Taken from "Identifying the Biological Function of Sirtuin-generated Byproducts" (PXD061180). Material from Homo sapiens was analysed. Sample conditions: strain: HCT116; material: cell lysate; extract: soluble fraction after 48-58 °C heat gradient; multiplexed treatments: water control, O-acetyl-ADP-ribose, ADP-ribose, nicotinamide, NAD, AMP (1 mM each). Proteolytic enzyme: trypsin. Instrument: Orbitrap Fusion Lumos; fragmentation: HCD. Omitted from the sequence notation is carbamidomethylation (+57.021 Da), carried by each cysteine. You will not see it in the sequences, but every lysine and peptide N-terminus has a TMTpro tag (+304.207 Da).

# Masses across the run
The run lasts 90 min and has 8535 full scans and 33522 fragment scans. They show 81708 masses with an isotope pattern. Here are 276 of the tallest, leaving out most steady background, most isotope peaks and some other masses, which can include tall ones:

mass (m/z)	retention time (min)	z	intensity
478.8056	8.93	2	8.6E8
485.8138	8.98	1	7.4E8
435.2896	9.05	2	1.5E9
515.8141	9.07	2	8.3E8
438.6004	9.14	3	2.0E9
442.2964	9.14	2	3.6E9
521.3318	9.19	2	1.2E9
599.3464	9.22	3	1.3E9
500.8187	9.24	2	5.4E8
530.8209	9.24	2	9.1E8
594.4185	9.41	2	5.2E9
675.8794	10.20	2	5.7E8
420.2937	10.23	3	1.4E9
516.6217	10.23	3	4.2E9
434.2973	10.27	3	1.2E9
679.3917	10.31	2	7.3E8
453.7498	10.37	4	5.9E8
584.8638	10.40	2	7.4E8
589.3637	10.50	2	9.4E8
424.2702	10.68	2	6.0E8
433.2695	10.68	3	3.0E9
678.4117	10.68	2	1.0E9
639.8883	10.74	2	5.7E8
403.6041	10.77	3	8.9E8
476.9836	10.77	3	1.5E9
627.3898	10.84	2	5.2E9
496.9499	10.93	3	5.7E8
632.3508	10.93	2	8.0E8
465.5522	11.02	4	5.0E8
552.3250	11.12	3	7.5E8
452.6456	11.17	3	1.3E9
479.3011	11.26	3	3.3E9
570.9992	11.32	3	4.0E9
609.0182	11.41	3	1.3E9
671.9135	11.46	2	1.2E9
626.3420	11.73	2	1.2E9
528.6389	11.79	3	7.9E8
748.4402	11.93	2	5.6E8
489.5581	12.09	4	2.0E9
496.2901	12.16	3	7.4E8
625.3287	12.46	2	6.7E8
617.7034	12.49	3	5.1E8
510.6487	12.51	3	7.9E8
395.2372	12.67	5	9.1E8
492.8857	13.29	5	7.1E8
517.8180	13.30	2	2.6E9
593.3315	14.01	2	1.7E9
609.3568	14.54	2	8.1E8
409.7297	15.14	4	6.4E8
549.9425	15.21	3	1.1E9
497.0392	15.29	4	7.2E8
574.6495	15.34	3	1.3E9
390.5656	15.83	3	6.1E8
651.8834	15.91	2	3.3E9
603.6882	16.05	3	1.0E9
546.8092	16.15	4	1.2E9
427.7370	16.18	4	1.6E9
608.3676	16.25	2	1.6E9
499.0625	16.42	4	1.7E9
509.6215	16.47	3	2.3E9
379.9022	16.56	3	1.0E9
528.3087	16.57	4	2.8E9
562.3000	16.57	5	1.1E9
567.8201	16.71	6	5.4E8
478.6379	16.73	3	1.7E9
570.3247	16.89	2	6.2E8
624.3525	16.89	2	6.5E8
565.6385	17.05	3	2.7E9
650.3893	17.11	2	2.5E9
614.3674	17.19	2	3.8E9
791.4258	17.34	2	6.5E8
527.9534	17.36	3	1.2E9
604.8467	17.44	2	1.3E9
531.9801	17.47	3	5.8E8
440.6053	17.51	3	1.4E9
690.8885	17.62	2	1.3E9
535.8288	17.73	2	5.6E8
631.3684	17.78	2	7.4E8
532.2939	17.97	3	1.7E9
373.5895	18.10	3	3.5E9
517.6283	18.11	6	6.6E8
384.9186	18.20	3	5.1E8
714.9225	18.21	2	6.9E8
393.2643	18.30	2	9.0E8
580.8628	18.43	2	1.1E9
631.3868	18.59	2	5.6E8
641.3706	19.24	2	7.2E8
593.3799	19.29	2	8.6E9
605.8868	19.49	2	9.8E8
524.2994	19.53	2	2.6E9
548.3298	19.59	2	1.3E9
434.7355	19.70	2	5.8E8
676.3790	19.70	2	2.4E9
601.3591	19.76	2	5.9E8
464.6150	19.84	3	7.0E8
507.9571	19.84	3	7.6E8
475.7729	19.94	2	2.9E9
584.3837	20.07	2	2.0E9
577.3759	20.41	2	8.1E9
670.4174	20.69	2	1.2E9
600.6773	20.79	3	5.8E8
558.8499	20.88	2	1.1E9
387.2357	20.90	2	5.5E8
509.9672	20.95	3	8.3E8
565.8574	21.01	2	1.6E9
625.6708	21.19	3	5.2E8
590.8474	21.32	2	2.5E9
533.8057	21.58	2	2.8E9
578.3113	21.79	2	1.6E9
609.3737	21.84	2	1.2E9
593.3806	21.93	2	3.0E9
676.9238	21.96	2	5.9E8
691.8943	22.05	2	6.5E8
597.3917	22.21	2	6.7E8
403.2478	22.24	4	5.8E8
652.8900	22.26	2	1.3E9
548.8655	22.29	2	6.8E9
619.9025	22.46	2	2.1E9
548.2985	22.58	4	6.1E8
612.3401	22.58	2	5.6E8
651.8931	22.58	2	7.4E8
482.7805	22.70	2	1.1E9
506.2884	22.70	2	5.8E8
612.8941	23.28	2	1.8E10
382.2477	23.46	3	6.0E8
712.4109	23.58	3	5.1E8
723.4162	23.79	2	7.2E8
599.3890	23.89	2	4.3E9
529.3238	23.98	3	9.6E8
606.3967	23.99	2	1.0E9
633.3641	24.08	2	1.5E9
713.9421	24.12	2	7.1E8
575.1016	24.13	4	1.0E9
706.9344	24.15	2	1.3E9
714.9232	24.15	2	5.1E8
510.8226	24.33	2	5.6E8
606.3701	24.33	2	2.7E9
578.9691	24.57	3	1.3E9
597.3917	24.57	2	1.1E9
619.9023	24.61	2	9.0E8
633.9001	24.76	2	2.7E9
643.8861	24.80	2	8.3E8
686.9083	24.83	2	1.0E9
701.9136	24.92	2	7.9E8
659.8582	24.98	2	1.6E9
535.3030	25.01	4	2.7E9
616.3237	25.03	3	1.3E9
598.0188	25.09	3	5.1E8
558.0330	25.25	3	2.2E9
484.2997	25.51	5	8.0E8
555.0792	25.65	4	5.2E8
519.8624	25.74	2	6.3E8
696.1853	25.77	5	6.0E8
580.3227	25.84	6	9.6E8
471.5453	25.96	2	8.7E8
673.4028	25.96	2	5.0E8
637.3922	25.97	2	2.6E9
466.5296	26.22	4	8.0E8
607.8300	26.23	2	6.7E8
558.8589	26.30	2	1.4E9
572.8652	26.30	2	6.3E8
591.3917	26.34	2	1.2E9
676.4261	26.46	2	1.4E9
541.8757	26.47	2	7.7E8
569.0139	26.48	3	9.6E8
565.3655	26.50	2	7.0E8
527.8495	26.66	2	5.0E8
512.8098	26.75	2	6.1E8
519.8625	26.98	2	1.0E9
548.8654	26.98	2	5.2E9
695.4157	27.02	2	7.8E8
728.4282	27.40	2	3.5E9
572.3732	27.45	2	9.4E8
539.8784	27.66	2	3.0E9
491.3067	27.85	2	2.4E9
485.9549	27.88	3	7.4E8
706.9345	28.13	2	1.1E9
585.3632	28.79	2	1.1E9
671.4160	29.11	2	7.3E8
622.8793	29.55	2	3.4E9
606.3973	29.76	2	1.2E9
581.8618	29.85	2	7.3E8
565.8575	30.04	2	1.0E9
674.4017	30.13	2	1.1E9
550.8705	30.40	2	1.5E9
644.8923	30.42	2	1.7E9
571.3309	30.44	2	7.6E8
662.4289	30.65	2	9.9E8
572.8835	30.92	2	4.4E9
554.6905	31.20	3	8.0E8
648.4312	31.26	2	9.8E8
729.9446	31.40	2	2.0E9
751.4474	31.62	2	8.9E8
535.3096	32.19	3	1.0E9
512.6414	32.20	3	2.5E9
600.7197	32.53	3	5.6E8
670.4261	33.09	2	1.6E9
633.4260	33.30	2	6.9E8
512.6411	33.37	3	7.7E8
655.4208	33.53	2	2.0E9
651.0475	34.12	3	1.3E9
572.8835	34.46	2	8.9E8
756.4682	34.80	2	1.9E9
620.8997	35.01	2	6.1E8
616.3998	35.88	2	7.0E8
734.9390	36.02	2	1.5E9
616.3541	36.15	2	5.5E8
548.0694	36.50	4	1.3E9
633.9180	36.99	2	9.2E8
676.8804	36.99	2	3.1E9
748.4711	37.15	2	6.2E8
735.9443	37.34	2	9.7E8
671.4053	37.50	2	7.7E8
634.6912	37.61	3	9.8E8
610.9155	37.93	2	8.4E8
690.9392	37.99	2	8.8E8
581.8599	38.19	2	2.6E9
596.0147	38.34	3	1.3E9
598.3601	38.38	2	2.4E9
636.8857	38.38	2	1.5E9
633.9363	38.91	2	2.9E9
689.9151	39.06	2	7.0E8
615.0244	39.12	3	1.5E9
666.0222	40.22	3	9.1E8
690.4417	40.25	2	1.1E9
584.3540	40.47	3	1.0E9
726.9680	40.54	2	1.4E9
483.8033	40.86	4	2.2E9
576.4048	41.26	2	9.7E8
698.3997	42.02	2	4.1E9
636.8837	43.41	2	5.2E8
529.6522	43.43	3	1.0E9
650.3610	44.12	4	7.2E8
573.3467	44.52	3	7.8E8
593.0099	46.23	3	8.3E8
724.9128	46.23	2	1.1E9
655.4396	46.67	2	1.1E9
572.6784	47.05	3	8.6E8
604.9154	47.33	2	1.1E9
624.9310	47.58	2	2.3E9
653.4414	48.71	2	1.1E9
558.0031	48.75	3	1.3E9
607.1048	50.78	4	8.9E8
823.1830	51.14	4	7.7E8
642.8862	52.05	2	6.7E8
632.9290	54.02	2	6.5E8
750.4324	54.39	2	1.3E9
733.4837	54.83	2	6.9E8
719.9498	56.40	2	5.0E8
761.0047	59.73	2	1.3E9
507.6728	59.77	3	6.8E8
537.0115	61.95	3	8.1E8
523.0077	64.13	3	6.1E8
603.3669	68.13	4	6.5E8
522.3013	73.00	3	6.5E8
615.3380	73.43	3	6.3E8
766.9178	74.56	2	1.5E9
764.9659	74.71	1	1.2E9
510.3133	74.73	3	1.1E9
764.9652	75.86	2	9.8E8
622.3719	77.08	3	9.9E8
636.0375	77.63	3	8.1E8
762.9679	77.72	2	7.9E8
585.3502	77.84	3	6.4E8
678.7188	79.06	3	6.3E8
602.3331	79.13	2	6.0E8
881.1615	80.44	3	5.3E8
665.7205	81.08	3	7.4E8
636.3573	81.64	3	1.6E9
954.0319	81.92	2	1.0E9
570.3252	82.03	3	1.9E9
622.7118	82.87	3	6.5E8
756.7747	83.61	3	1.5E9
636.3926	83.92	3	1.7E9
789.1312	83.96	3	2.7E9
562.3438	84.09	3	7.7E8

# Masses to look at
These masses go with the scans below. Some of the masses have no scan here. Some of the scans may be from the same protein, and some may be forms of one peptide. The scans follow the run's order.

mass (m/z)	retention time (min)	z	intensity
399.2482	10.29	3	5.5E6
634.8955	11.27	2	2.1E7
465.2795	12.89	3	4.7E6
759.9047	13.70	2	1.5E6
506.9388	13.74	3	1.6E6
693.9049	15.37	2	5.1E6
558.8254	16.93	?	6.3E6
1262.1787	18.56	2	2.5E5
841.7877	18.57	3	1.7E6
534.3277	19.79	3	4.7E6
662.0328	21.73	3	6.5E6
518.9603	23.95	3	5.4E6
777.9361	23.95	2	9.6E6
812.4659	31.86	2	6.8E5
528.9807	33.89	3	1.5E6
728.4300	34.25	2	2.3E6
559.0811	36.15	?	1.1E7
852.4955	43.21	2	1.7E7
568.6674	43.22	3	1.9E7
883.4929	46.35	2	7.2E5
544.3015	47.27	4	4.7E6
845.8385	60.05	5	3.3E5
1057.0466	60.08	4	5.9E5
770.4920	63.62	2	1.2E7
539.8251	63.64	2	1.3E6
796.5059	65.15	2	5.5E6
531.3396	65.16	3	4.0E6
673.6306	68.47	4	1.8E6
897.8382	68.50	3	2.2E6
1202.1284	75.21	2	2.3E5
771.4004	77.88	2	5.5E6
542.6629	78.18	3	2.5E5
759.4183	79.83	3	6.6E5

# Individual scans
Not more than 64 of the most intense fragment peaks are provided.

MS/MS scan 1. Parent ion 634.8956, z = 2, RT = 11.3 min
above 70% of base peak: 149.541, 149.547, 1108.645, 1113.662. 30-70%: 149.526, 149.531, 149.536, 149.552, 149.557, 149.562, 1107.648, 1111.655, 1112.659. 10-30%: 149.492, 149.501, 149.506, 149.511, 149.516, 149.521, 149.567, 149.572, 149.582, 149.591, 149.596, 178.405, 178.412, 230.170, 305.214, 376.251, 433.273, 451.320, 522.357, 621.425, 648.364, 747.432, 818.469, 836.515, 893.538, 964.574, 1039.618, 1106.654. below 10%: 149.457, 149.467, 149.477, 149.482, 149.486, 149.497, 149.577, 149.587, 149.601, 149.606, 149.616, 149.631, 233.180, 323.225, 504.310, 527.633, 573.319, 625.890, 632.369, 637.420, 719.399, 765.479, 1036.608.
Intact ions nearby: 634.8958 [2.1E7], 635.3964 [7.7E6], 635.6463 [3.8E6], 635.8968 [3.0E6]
Candidate peptides: {"QAGASVK": "strong, 90%"}
Protein: WASH complex subunit 2A (WASHC2A, Q641Q2) (or a close relative)
Ion assignments: y1 (451.320); y3 (637.420); y5 (765.479); y6 (836.515); b1 (433.273); b2 (504.310); b4 (632.369); b5 (719.399); b6 (818.469); parent-H2O++ (625.890); tag ion (305.214)

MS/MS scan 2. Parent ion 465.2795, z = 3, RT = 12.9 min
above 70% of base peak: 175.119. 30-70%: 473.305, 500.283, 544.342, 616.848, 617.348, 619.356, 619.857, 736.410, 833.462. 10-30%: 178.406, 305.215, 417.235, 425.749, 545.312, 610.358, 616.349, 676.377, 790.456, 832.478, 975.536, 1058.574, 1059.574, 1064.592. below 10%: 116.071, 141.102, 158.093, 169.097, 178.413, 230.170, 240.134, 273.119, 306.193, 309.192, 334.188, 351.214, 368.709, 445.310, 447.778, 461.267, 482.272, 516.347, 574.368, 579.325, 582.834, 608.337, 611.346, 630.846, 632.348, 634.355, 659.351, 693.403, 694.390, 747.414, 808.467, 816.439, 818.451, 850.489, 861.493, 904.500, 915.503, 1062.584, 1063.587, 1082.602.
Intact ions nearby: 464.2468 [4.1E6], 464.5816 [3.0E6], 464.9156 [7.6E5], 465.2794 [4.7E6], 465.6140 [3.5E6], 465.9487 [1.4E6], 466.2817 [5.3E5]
Candidate peptides: {"PAAPPRPLDR": "moderate, 75%"}
Protein: B-cell CLL/lymphoma 9 protein (BCL9, O00512), if the peptide is right
Ion assignments: y1 (175.119); y4 (500.283); y7 (850.489); y7++ (425.749); y8++ (461.267); b2 (473.305); b3 (544.342); b6++ (447.778); b9++ (610.358); y1-NH3 (158.093); y2-NH3 (273.119); y4-H2O (482.272); y6-NH3 (736.410); y6-NH3++ (368.709); y7-H2O (832.478); y7-NH3 (833.462); y7-NH3++ (417.235); y8-NH3 (904.500); y9-NH3 (975.536); a2 (445.310); a3 (516.347); internal AP-CO (141.102); internal AP (169.097); internal AAP (240.134); internal PPR (351.214); internal PRPLD (579.325); internal PPRPLD (676.377); tag ion (305.215)

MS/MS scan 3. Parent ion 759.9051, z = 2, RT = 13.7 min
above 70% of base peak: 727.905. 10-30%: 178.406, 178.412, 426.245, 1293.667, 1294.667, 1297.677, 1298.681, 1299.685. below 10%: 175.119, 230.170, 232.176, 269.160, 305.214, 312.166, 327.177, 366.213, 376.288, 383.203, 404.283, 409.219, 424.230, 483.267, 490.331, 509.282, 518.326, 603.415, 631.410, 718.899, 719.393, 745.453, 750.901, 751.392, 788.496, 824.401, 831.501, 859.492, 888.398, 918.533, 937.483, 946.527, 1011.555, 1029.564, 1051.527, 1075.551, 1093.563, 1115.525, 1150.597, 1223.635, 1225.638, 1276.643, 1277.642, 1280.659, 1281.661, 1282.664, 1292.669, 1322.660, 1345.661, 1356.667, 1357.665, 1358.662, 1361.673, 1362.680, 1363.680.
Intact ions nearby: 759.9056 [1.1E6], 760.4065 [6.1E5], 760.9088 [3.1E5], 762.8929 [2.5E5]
Candidate peptides: {"VNINNSM(+15.99)PPGR": "very strong, 99%"}
Protein: CREB-binding protein (CREBBP, Q92793)
Ion assignments: y1 (175.119); y4 (426.245); y8 (888.398); y10 (1115.525); b1 (404.283); b2 (518.326); b3 (631.410); b4 (745.453); b5 (859.492); b6 (946.527); b7 (1093.563); y3-NH3 (312.166); y4-NH3 (409.219); y5-CH4SO (509.282); y8-CH4SO (824.401); y9-CH4SO (937.483); y10-CH4SO (1051.527); b7-CH4SO (1029.564); b7-H2O (1075.551); a1 (376.288); a2 (490.331); a3 (603.415); a5 (831.501); a6 (918.533); parent-CH4SO++ (727.905); parent-H2O++ (750.901); parent-NH3++ (751.392); tag ion (305.214)

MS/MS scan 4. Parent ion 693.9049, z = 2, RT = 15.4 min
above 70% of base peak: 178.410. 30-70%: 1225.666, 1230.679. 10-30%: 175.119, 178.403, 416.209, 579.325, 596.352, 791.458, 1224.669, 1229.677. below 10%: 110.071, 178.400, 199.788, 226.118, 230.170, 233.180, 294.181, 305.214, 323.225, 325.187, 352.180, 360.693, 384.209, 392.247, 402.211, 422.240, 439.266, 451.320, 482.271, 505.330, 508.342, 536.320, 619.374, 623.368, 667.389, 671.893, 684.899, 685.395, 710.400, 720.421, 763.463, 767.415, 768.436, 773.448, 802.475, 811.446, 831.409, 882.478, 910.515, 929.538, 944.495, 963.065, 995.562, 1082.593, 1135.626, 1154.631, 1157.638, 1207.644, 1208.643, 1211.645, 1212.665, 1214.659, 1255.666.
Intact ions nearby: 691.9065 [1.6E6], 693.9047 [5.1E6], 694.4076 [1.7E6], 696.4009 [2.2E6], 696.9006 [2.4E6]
Candidate peptides: {"SLNTAPPVQR": "very strong, 99%"}
Protein: B-cell CLL/lymphoma 9 protein (BCL9, O00512)
Ion assignments: y1 (175.119); y5 (596.352); y6 (667.389); y7 (768.436); y8 (882.478); y9 (995.562); b1 (392.247); b2 (505.330); b3 (619.374); b4 (720.421); b5 (791.458); y4-NH3 (482.271); y5-NH3 (579.325); b5-H2O (773.448); a5 (763.463); parent-H2O++ (684.899); parent-NH3++ (685.395); internal PPV (294.181); internal PVQ (325.187); internal PPVQ (422.240); tag ion (305.214)

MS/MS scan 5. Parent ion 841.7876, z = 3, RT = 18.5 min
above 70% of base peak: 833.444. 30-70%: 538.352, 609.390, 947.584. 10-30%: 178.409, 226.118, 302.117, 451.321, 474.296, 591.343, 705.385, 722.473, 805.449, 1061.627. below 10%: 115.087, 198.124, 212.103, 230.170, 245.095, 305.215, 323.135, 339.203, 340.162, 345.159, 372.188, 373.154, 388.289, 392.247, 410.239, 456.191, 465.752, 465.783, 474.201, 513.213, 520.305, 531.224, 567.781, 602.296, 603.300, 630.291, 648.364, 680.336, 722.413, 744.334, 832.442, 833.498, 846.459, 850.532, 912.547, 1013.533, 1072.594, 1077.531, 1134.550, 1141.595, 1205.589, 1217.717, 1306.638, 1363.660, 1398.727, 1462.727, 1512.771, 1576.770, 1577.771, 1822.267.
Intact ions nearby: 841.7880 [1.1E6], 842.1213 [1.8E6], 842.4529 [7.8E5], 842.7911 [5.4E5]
Candidate peptides: {"SQAGGQPM(+15.99)GATGVNPQLASK": "very strong, 99%"}
Protein: CREB-binding protein (CREBBP, Q92793)
Ion assignments: y1 (451.321); y2 (538.352); y3 (609.390); y4 (722.473); y5 (850.532); y6 (947.584); y6++ (474.296); y7 (1061.627); y9 (1217.717); b1 (392.247); b2 (520.305); b3 (591.343); b4 (648.364); b5 (705.385); b6 (833.444); b8 (1077.531); b9 (1134.550); b10 (1205.589); b11 (1306.638); b12 (1363.660); b13 (1462.727); b14 (1576.770); y5-NH3 (833.498); y6-NH3++ (465.783); b8-CH4SO (1013.533); b10-CH4SO (1141.595); b13-CH4SO (1398.727); b14-CH4SO (1512.771); a6 (805.449); internal QP-CO (198.124); internal NP (212.103); internal QP (226.118); internal PM(+15.99) (245.095); internal PM(+15.99)G (302.117); internal PQL (339.203); internal NPQ (340.162); internal TGVN (372.188); internal QPM(+15.99) (373.154); internal PQLA (410.239); internal PM(+15.99)GAT (474.201); internal PM(+15.99)GATG (531.224); tag ion (305.215); b14 isotope (1577.771)

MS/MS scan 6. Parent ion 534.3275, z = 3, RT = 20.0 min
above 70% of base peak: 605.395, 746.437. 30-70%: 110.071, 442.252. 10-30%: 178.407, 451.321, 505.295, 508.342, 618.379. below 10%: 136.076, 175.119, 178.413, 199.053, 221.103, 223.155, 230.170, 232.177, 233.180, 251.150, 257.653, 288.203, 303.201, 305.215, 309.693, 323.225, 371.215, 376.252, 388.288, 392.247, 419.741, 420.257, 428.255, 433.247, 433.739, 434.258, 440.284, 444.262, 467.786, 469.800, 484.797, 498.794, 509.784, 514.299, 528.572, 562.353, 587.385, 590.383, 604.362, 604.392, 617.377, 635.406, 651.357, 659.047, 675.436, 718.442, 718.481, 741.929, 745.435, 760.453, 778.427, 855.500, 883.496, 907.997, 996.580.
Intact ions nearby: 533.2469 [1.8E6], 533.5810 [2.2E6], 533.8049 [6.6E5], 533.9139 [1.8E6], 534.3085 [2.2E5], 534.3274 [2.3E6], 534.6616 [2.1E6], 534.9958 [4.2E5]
Candidate peptides: {"EALQHIPGK": "very strong, 99%"}
Protein: GON-4-like protein (GON4L, Q3T8J9)
Ion assignments: y1 (451.321); y2 (508.342); y3 (605.395); y3++ (303.201); y4 (718.481); b1 (434.258); b2 (505.295); b3 (618.379); b4 (746.437); b5 (883.496); b5++ (442.252); b6 (996.580); b6++ (498.794); y3-H2O (587.385); b5-H2O++ (433.247); b5-NH3++ (433.739); a3 (590.383); a4 (718.442); a5 (855.500); internal HI-CO (223.155); internal HI (251.150); immonium H (110.071); tag ion (305.215)

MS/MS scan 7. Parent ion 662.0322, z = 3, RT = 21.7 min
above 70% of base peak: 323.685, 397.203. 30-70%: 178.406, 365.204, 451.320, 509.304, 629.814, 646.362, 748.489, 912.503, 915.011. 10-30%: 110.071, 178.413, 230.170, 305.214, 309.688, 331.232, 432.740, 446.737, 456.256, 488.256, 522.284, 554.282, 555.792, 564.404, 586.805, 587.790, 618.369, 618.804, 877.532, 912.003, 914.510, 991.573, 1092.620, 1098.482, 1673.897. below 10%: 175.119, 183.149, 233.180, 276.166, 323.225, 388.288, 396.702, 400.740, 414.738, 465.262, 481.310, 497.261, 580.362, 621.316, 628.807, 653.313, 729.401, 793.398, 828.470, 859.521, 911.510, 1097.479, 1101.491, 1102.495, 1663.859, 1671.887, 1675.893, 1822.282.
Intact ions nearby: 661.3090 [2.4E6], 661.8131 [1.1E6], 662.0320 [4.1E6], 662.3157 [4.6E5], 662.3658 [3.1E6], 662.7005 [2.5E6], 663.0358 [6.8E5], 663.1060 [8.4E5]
Candidate peptides: {"GFHM(+15.99)VTNESPLK": "very strong, 99%"}
Protein: Ubiquitin-protein ligase E3A (UBE3A, Q05086)
Ion assignments: y1 (451.320); y2 (564.404); y3++ (331.232); y4 (748.489); y5 (877.532); y6 (991.573); y7 (1092.620); b2 (509.304); b3 (646.362); b3++ (323.685); b4 (793.398); b4++ (397.203); b5++ (446.737); b6++ (497.261); b7++ (554.282); b8++ (618.804); y5-H2O (859.521); b4-CH4SO (729.401); b5-CH4SO (828.470); b6-H2O++ (488.256); b9-H2O++ (653.313); a2 (481.310); a3 (618.369); immonium H (110.071); tag ion (305.214)

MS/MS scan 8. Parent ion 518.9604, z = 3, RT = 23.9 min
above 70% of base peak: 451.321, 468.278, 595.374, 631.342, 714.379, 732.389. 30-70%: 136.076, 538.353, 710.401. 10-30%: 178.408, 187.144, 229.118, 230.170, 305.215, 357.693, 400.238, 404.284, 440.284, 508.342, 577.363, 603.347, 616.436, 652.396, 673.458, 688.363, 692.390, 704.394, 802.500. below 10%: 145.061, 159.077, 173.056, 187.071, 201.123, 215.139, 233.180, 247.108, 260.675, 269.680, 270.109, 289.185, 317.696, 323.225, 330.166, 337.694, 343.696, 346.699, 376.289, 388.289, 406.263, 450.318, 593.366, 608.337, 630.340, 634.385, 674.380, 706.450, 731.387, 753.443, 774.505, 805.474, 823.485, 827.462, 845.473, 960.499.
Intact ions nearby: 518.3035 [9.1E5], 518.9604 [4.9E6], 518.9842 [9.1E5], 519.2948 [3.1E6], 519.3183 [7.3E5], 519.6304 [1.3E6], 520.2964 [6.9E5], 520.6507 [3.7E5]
Candidate peptides: {"YYTLN(+0.98)GSK": "very strong, 99%"}
Protein: Very long-chain specific acyl-CoA dehydrogenase, mitochondrial (ACADVL, P49748)
Ion assignments: y1 (451.321); y2 (538.353); y2++ (269.680); y3 (595.374); y4 (710.401); y5 (823.485); b1 (468.278); b2 (631.342); b3 (732.389); b4 (845.473); b5 (960.499); y2-H2O++ (260.675); y3-H2O (577.363); y3-H2O++ (289.185); y4-H2O (692.390); y4-H2O++ (346.699); y5-H2O (805.474); b3-H2O (714.379); b4-H2O (827.462); a1 (440.284); a2 (603.347); a3 (704.394); internal GS (145.061); internal N(+0.98)G (173.056); internal TL-CO (187.144); internal LN(+0.98)-CO (201.123); internal TL (215.139); internal LN(+0.98) (229.118); internal TLN(+0.98) (330.166); immonium Y (136.076); tag ion (305.215)

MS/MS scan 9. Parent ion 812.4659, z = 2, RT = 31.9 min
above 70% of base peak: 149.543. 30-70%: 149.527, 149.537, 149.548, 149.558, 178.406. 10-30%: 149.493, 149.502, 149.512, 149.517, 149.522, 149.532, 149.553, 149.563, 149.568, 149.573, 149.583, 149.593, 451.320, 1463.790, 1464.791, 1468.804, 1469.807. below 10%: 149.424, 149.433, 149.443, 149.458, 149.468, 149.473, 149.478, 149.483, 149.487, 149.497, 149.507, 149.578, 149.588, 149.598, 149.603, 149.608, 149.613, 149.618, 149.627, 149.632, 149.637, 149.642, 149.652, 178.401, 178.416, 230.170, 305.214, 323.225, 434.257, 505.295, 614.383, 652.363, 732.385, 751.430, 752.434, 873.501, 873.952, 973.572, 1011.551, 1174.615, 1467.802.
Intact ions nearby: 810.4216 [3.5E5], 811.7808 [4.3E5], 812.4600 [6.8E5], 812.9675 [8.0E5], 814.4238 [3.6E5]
Candidate peptides: {"EAFVTSAYK": "strong, 90%"}
Protein: Nuclear speckle splicing regulatory protein 1 (NSRP1, Q9H0G5)
Ion assignments: y1 (451.320); y2 (614.383); y5 (873.501); b1 (434.257); b2 (505.295); b3 (652.363); b4 (751.430); tag ion (305.214)

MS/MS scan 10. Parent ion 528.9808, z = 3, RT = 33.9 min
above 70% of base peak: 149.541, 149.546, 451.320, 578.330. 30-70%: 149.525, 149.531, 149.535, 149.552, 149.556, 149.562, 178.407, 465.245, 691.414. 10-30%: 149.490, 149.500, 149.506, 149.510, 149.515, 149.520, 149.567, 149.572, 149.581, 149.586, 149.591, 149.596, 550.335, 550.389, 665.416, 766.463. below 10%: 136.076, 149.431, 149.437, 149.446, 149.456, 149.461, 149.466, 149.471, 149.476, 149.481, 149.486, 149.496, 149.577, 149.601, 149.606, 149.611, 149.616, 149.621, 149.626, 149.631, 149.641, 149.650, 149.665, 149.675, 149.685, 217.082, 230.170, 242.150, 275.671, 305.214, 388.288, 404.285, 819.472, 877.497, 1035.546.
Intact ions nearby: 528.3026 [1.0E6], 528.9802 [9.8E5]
Candidate peptides: {"CILQTDVK": "very strong, 99%"}
Protein: Nuclear speckle splicing regulatory protein 1 (NSRP1, Q9H0G5)
Ion assignments: y1 (451.320); y2 (550.389); y3 (665.416); y4 (766.463); b1 (465.245); b2 (578.330); b3 (691.414); b4 (819.472); b6 (1035.546); y5-NH3 (877.497); a2 (550.335); tag ion (305.214)

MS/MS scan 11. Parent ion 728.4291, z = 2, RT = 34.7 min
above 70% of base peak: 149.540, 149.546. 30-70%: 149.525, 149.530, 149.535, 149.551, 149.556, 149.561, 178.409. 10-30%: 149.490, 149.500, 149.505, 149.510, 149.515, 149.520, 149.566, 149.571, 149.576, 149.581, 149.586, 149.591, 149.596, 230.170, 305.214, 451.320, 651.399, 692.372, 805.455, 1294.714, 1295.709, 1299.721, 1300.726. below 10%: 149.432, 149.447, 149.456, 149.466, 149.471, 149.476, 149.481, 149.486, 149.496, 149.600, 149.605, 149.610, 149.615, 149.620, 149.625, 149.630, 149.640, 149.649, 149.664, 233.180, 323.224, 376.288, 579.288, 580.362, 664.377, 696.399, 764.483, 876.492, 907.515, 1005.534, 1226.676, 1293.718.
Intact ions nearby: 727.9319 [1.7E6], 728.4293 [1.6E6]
Candidate peptides: {"CNLLAEK": "strong, 90%"}
Protein: Alpha-2-HS-glycoprotein (AHSG, P12763, Bos taurus), a common contaminant
Ion assignments: y1 (451.320); y2 (580.362); y3 (651.399); y4 (764.483); b2 (579.288); b3 (692.372); b4 (805.455); b5 (876.492); b6 (1005.534); a3 (664.377); tag ion (305.214)

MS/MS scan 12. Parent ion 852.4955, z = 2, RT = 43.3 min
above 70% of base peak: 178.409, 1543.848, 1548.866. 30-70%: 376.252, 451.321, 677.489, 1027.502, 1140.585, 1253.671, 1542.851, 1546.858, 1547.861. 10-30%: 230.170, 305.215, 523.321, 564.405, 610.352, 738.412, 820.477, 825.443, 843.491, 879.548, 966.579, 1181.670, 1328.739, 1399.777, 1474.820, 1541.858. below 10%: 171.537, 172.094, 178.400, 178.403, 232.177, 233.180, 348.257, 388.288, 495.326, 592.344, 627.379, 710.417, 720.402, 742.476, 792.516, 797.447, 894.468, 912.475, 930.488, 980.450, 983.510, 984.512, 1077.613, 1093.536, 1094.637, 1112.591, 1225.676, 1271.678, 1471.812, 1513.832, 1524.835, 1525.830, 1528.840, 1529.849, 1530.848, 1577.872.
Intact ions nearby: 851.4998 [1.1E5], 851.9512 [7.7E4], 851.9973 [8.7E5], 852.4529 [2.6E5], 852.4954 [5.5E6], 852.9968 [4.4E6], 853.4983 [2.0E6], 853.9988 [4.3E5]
Candidate peptides: {"AFSQSSDLIK": "very strong, 99%"}
Protein: Zinc finger protein 768 (ZNF768, Q9H5H4)
Ion assignments: y1 (451.321); y2 (564.405); y3 (677.489); y4 (792.516); y5 (879.548); y6 (966.579); y7 (1094.637); y8 (1181.670); y9 (1328.739); b1 (376.252); b2 (523.321); b3 (610.352); b4 (738.412); b5 (825.443); b6 (912.475); b7 (1027.502); b8 (1140.585); b9 (1253.671); y7-NH3 (1077.613); b3-H2O (592.344); b4-H2O (720.402); b6-H2O (894.468); a1 (348.257); a2 (495.326); a4 (710.417); a5 (797.447); a8 (1112.591); a9 (1225.676); parent-H2O++ (843.491); tag ion (305.215)

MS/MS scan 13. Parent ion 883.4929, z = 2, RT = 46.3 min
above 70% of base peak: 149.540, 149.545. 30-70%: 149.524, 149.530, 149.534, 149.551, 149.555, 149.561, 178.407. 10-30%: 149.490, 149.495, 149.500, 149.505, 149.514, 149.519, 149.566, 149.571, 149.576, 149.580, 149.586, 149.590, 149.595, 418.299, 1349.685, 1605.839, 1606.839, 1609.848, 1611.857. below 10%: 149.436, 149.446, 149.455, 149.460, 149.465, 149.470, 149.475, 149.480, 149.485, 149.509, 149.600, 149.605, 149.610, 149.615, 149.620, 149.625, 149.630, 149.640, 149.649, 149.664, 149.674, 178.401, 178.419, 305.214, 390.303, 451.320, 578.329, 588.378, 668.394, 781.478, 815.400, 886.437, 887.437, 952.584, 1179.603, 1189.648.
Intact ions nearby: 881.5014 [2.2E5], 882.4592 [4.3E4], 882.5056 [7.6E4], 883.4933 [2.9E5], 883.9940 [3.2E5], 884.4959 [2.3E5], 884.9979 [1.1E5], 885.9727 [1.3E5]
Candidate peptides: {"ISYLVAPGSASGPSR": "moderate, 65%"}
Protein: WD repeat-containing protein 81 (WDR81, Q562E7), if the peptide is right
Ion assignments: y9 (815.400); y10 (886.437); b1 (418.299); b3 (668.394); b4 (781.478); a1 (390.303); tag ion (305.214)

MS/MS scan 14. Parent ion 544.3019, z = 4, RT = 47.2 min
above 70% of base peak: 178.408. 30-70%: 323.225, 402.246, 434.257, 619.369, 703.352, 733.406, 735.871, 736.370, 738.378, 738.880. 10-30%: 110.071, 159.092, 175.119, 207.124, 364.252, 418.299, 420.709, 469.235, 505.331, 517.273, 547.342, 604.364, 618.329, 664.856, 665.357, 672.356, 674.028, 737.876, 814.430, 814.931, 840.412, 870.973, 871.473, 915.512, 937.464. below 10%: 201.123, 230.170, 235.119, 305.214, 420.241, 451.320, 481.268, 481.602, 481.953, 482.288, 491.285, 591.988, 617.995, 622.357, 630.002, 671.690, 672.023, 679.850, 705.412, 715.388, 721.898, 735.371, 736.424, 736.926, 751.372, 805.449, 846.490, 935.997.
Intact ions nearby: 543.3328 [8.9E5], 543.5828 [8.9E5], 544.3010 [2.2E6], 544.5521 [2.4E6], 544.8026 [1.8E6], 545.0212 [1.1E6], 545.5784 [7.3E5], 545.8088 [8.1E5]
Candidate peptides: no confident match

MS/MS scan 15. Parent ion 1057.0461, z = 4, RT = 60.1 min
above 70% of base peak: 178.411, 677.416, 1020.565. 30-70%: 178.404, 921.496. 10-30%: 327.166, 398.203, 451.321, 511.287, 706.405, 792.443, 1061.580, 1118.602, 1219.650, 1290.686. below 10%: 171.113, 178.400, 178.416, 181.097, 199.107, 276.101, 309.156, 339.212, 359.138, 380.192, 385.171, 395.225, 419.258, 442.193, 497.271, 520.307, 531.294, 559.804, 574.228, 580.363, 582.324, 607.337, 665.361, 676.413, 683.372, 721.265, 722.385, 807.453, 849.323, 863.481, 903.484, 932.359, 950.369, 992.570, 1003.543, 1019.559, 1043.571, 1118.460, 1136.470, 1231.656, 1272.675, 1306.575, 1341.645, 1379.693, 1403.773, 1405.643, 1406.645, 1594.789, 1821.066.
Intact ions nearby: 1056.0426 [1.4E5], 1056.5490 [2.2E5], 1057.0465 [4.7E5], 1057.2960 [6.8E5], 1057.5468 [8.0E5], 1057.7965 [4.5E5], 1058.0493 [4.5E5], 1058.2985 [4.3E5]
Candidate peptides: {"NTSVTNVPNM(+15.99)SQM(+15.99)QTSVGIVPTQAIATGPTADPEK": "very strong, 99%"}
Protein: CREB-binding protein (CREBBP, Q92793)
Ion assignments: y1 (451.321); y2 (580.363); y3 (677.416); y3++ (339.212); y4 (792.443); y5 (863.481); y7 (1061.580); y7++ (531.294); y8 (1118.602); y8++ (559.804); y9 (1219.650); y10 (1290.686); y11 (1403.773); b1 (419.258); b2 (520.307); b3 (607.337); b4 (706.405); b5 (807.453); b6 (921.496); b7 (1020.565); b9 (1231.656); y7-H2O (1043.571); y10-H2O (1272.675); y28-NH3++ (1594.789); b6-H2O (903.484); b7-NH3 (1003.543); a7 (992.570); internal GI (171.113); internal PT-H2O (181.097); internal PT (199.107); internal QM(+15.99) (276.101); internal PTQ-H2O (309.156); internal PTQ (327.166); internal PNM(+15.99) (359.138); internal PTAD (385.171); internal PTQA (398.203); internal PTQAI (511.287); internal PNM(+15.99)SQ (574.228); internal PTQAIA (582.324); internal PNM(+15.99)SQM(+15.99) (721.265)

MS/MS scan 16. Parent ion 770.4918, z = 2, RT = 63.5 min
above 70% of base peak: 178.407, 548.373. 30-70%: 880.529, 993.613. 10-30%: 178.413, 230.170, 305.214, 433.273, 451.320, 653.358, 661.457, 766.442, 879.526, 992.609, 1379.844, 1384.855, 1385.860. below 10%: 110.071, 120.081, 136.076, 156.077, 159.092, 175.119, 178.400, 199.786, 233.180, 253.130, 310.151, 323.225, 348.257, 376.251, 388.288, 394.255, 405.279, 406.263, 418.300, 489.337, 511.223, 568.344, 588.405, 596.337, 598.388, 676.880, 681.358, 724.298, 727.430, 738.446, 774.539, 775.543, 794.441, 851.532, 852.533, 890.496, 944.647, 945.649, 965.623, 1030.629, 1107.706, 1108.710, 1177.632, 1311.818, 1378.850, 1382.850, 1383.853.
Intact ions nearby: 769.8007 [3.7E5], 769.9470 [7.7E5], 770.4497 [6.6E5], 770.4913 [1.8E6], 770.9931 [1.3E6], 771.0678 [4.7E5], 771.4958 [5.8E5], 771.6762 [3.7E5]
Candidate peptides: {"QYGLILPK": "very strong, 99%"}
Protein: Nuclear speckle splicing regulatory protein 1 (NSRP1, Q9H0G5)
Ion assignments: y1 (451.320); y2 (548.373); y3 (661.457); y4 (774.539); y6 (944.647); y7 (1107.706); b1 (433.273); b2 (596.337); b3 (653.358); b4 (766.442); b5 (879.526); b6 (992.609); a1 (405.279); a2 (568.344); a4 (738.446); a5 (851.532); immonium Y (136.076); tag ion (305.214)

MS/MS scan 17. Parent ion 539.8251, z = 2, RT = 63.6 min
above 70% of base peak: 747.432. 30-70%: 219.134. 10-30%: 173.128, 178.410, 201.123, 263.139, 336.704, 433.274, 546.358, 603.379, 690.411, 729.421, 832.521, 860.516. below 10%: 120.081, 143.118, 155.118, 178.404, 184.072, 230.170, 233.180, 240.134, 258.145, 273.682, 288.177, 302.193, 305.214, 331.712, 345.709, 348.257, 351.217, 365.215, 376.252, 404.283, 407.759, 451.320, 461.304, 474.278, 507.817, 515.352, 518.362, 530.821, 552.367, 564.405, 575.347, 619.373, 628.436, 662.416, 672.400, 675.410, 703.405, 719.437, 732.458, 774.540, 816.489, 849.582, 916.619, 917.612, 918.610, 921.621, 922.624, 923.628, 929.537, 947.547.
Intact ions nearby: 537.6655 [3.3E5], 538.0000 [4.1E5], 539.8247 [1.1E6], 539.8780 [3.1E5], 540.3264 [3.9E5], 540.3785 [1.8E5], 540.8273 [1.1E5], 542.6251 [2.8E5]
Candidate peptides: {"AGLGSGLSL": "very strong, 99%"}
Protein: Very long-chain specific acyl-CoA dehydrogenase, mitochondrial (ACADVL, P49748)
Ion assignments: y2 (219.134); y8 (703.405); b1 (376.252); b2 (433.274); b3 (546.358); b4 (603.379); b5 (690.411); b6 (747.432); b7 (860.516); b8 (947.547); y2-H2O (201.123); b5-H2O (672.400); b6-H2O (729.421); b8-H2O (929.537); a1 (348.257); a3 (518.362); a5 (662.416); a6 (719.437); a7 (832.521); parent-H2O++ (530.821); internal LGS-H2O (240.134); internal LGS (258.145); tag ion (305.214)

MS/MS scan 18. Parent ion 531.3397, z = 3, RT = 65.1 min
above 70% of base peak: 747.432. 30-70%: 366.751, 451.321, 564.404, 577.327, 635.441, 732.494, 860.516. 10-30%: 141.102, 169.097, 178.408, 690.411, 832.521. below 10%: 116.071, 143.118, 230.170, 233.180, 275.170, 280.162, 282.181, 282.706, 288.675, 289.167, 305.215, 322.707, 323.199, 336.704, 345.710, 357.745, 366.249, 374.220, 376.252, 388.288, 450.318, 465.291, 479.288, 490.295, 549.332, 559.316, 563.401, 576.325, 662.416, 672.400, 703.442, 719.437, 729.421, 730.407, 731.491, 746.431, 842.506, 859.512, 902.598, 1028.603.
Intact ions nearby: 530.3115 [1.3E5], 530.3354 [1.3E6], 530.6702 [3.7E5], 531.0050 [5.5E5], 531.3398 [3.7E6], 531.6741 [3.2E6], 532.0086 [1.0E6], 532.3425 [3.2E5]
Candidate peptides: {"ANSLGLPALK": "very strong, 99%"}
Protein: ADP-ribosylation factor-like protein 1 (ARL1, P40616)
Ion assignments: y1 (451.321); y2 (564.404); y2++ (282.706); y3 (635.441); y4 (732.494); y4++ (366.751); y6 (902.598); b1 (376.252); b2 (490.295); b3 (577.327); b4 (690.411); b5 (747.432); b6 (860.516); b8 (1028.603); b3-H2O (559.316); b4-H2O (672.400); b5-H2O (729.421); b5-NH3 (730.407); b6-H2O (842.506); a3 (549.332); a4 (662.416); a5 (719.437); a6 (832.521); internal PA-CO (141.102); internal PA (169.097); internal LPA (282.181); tag ion (305.215)

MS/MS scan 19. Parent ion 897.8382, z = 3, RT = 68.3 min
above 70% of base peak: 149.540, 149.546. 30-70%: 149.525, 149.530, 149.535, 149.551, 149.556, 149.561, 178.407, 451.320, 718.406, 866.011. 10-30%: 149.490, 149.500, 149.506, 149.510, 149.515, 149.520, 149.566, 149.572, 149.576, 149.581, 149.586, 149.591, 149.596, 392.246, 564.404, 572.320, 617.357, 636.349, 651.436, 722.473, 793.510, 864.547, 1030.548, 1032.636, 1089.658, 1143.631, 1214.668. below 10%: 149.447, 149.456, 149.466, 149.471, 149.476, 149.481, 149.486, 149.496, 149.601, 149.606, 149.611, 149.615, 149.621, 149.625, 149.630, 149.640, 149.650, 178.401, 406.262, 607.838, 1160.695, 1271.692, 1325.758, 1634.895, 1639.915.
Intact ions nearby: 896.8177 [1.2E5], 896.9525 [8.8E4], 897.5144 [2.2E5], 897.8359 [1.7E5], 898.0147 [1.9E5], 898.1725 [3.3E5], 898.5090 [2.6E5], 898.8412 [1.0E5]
Candidate peptides: {"SPQTPSQLAGM(+15.99)LAGPAAAASIK": "very strong, 99%"}
Protein: B-cell CLL/lymphoma 9 protein (BCL9, O00512)
Ion assignments: y1 (451.320); y2 (564.404); y3 (651.436); y4 (722.473); y5 (793.510); y6 (864.547); y8 (1032.636); y9 (1089.658); y10 (1160.695); b1 (392.246); b3 (617.357); b4 (718.406); b7 (1030.548); b8 (1143.631); b9 (1214.668); b10 (1271.692)

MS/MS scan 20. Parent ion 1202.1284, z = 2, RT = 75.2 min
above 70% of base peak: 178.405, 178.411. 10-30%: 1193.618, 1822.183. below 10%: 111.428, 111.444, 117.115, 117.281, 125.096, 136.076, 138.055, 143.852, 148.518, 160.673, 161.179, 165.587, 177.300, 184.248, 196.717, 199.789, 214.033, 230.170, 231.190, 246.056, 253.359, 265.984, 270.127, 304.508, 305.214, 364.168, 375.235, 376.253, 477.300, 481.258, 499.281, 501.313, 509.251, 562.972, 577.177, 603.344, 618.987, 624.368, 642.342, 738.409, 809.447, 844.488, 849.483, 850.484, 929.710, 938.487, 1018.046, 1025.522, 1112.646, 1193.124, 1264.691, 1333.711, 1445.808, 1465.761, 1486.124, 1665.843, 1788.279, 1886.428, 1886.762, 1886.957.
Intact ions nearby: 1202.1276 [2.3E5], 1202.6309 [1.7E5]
Candidate peptides: {"ATFNAESNGSYLQLVEISR": "very strong, 99%"}
Protein: Alpha-2-HS-glycoprotein (AHSG, P12763, Bos taurus), a common contaminant
Ion assignments: y3 (375.235); y5 (603.344); y7 (844.488); y11 (1264.691); y13 (1465.761); y15 (1665.843); b1 (376.253); b2 (477.300); b3 (624.368); b4 (738.409); b5 (809.447); b6 (938.487); b7 (1025.522); parent-H2O++ (1193.124); parent-NH3++ (1193.618); immonium Y (136.076); tag ion (305.214)

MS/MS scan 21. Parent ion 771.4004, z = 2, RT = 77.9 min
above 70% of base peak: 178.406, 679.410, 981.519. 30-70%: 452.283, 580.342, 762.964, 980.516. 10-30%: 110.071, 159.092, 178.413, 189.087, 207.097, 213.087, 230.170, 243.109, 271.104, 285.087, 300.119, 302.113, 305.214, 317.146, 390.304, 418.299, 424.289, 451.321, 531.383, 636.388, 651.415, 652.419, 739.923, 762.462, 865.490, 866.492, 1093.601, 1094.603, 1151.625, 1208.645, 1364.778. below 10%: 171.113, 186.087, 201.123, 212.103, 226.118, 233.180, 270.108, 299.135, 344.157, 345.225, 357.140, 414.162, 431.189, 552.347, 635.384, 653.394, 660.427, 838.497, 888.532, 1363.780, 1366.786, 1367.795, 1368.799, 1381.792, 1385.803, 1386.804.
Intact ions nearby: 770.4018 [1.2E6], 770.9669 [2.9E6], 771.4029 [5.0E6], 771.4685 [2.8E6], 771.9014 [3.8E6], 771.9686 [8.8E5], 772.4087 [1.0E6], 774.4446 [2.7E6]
Candidate peptides: {"FQVWDLGGQTS": "very strong, 99%"}
Protein: ADP-ribosylation factor-like protein 1 (ARL1, P40616)
Ion assignments: y2 (207.097); b1 (452.283); b2 (580.342); b3 (679.410); b4 (865.490); b5 (980.516); b6 (1093.601); y2-H2O (189.087); y3-H2O (317.146); y5-H2O (431.189); a1 (424.289); a2 (552.347); a3 (651.415); internal GGQ (243.109); internal GGQT (344.157); immonium W (159.092); tag ion (305.214)

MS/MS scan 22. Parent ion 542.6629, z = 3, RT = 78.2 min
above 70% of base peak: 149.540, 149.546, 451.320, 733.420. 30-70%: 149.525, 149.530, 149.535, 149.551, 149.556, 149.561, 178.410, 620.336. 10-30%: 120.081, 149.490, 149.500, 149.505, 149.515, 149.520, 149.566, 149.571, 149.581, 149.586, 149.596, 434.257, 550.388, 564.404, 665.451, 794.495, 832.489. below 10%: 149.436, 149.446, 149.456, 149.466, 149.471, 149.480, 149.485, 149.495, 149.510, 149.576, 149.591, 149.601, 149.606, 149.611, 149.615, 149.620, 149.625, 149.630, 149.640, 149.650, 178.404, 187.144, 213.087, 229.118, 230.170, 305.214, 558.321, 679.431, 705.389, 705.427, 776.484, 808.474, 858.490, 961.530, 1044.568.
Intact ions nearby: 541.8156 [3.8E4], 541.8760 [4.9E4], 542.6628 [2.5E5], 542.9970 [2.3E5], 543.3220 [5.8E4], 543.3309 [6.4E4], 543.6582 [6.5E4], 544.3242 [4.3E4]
Candidate peptides: {"EWLVETLK": "very strong, 99%"}
Protein: ADP-ribosylation factor-like protein 1 (ARL1, P40616)
Ion assignments: y1 (451.320); y2 (564.404); y3 (665.451); y4 (794.495); b1 (434.257); b2 (620.336); b3 (733.420); b4 (832.489); b5 (961.530); y4-H2O (776.484); b6-H2O (1044.568); a3 (705.427); tag ion (305.214)

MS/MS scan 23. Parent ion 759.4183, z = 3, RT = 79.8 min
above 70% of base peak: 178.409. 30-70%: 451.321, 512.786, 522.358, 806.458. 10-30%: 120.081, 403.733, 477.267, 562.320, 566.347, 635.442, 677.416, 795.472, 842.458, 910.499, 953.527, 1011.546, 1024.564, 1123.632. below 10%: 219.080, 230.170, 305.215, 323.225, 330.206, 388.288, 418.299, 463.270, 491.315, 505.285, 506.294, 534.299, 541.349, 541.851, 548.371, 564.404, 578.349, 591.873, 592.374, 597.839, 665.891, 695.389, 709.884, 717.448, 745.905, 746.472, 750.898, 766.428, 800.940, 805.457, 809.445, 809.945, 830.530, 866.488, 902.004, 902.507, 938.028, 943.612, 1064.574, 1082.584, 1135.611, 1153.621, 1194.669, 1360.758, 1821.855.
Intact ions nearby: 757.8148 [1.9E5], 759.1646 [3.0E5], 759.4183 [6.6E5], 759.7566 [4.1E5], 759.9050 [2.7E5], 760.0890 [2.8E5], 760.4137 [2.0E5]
Candidate peptides: {"SVSVEFAVAATDCIAK": "very strong, 99%"}
Protein: Alpha-2-HS-glycoprotein (AHSG, P12763, Bos taurus), a common contaminant
Ion assignments: y1 (451.321); y2 (522.358); y3 (635.442); y4 (795.472); y5 (910.499); y6 (1011.546); y7 (1082.584); y8 (1153.621); b2 (491.315); b3 (578.349); b4 (677.416); b5 (806.458); b6 (953.527); b7 (1024.564); b8 (1123.632); b9 (1194.669); y7-H2O (1064.574); y8-H2O (1135.611); immonium F (120.081); tag ion (305.215)

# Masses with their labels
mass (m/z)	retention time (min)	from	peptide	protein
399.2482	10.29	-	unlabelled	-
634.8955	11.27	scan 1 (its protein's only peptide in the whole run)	QAGASVK	WASHC2A (or a close relative) (rests on one peptide)
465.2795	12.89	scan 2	PAAPPRPLDR (uncertain)	BCL9, if the peptide is right
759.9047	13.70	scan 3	VNINNSM(+15.99)PPGR	CREBBP
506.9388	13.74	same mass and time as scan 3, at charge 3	VNINNSM(+15.99)PPGR	CREBBP
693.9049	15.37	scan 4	SLNTAPPVQR	BCL9
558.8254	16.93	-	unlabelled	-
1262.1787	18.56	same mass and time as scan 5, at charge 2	SQAGGQPM(+15.99)GATGVNPQLASK	CREBBP
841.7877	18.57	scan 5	SQAGGQPM(+15.99)GATGVNPQLASK	CREBBP
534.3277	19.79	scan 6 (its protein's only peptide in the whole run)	EALQHIPGK	GON4L (rests on one peptide)
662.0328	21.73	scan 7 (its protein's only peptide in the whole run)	GFHM(+15.99)VTNESPLK	UBE3A (rests on one peptide)
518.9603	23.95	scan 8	YYTLN(+0.98)GSK	ACADVL
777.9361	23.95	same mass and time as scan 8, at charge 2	YYTLN(+0.98)GSK	ACADVL
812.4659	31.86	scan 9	EAFVTSAYK	NSRP1
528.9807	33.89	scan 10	CILQTDVK	NSRP1
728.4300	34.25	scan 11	CNLLAEK	AHSG of Bos taurus, a contaminant
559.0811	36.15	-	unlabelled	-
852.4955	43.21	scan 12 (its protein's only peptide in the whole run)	AFSQSSDLIK	ZNF768 (rests on one peptide)
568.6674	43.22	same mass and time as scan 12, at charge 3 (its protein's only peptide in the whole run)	AFSQSSDLIK	ZNF768 (rests on one peptide)
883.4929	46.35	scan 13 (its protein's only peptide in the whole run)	ISYLVAPGSASGPSR (uncertain)	WDR81, if the peptide is right (rests on one peptide)
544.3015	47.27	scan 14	unlabelled	-
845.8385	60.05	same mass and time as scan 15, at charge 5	NTSVTNVPNM(+15.99)SQM(+15.99)QTSVGIVPTQAIATGPTADPEK	CREBBP
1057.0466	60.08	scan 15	NTSVTNVPNM(+15.99)SQM(+15.99)QTSVGIVPTQAIATGPTADPEK	CREBBP
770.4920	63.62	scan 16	QYGLILPK	NSRP1
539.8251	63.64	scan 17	AGLGSGLSL	ACADVL
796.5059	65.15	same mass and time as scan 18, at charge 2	ANSLGLPALK	ARL1
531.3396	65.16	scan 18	ANSLGLPALK	ARL1
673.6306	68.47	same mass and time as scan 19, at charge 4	SPQTPSQLAGM(+15.99)LAGPAAAASIK	BCL9
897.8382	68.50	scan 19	SPQTPSQLAGM(+15.99)LAGPAAAASIK	BCL9
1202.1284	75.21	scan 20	ATFNAESNGSYLQLVEISR	AHSG of Bos taurus, a contaminant
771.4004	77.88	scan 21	FQVWDLGGQTS	ARL1
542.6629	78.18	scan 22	EWLVETLK	ARL1
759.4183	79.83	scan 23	SVSVEFAVAATDCIAK	AHSG of Bos taurus, a contaminant

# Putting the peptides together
- Scans 3, 5 and 15: 3 peptides of CREB-binding protein (CREBBP, Q92793). These scans cover residues 281-300, 316-350 and 1975-1985 of its 2442 residues.
- Scans 4 and 19: 2 peptides of B-cell CLL/lymphoma 9 protein (BCL9, O00512). These scans cover residues 830-839 and 885-906 of its 1426 residues. Scan 2 may belong here too.
- Scans 8 and 17: 2 peptides of Very long-chain specific acyl-CoA dehydrogenase, mitochondrial (ACADVL, P49748). These scans cover residues 240-247 and 513-521 of its 655 residues.
- Scans 9, 10 and 16: 3 peptides of Nuclear speckle splicing regulatory protein 1 (NSRP1, Q9H0G5). These scans cover residues 7-14, 141-149 and 232-239 of its 558 residues.
- Scans 11, 20 and 23: 3 peptides of Alpha-2-HS-glycoprotein (AHSG, P12763, Bos taurus), a common contaminant. These scans cover residues 169-187, 196-211 and 219-225 of its 359 residues.
- Scans 18, 21 and 22: 3 peptides of ADP-ribosylation factor-like protein 1 (ARL1, P40616). These scans cover residues 63-73, 140-149 and 171-178 of its 181 residues.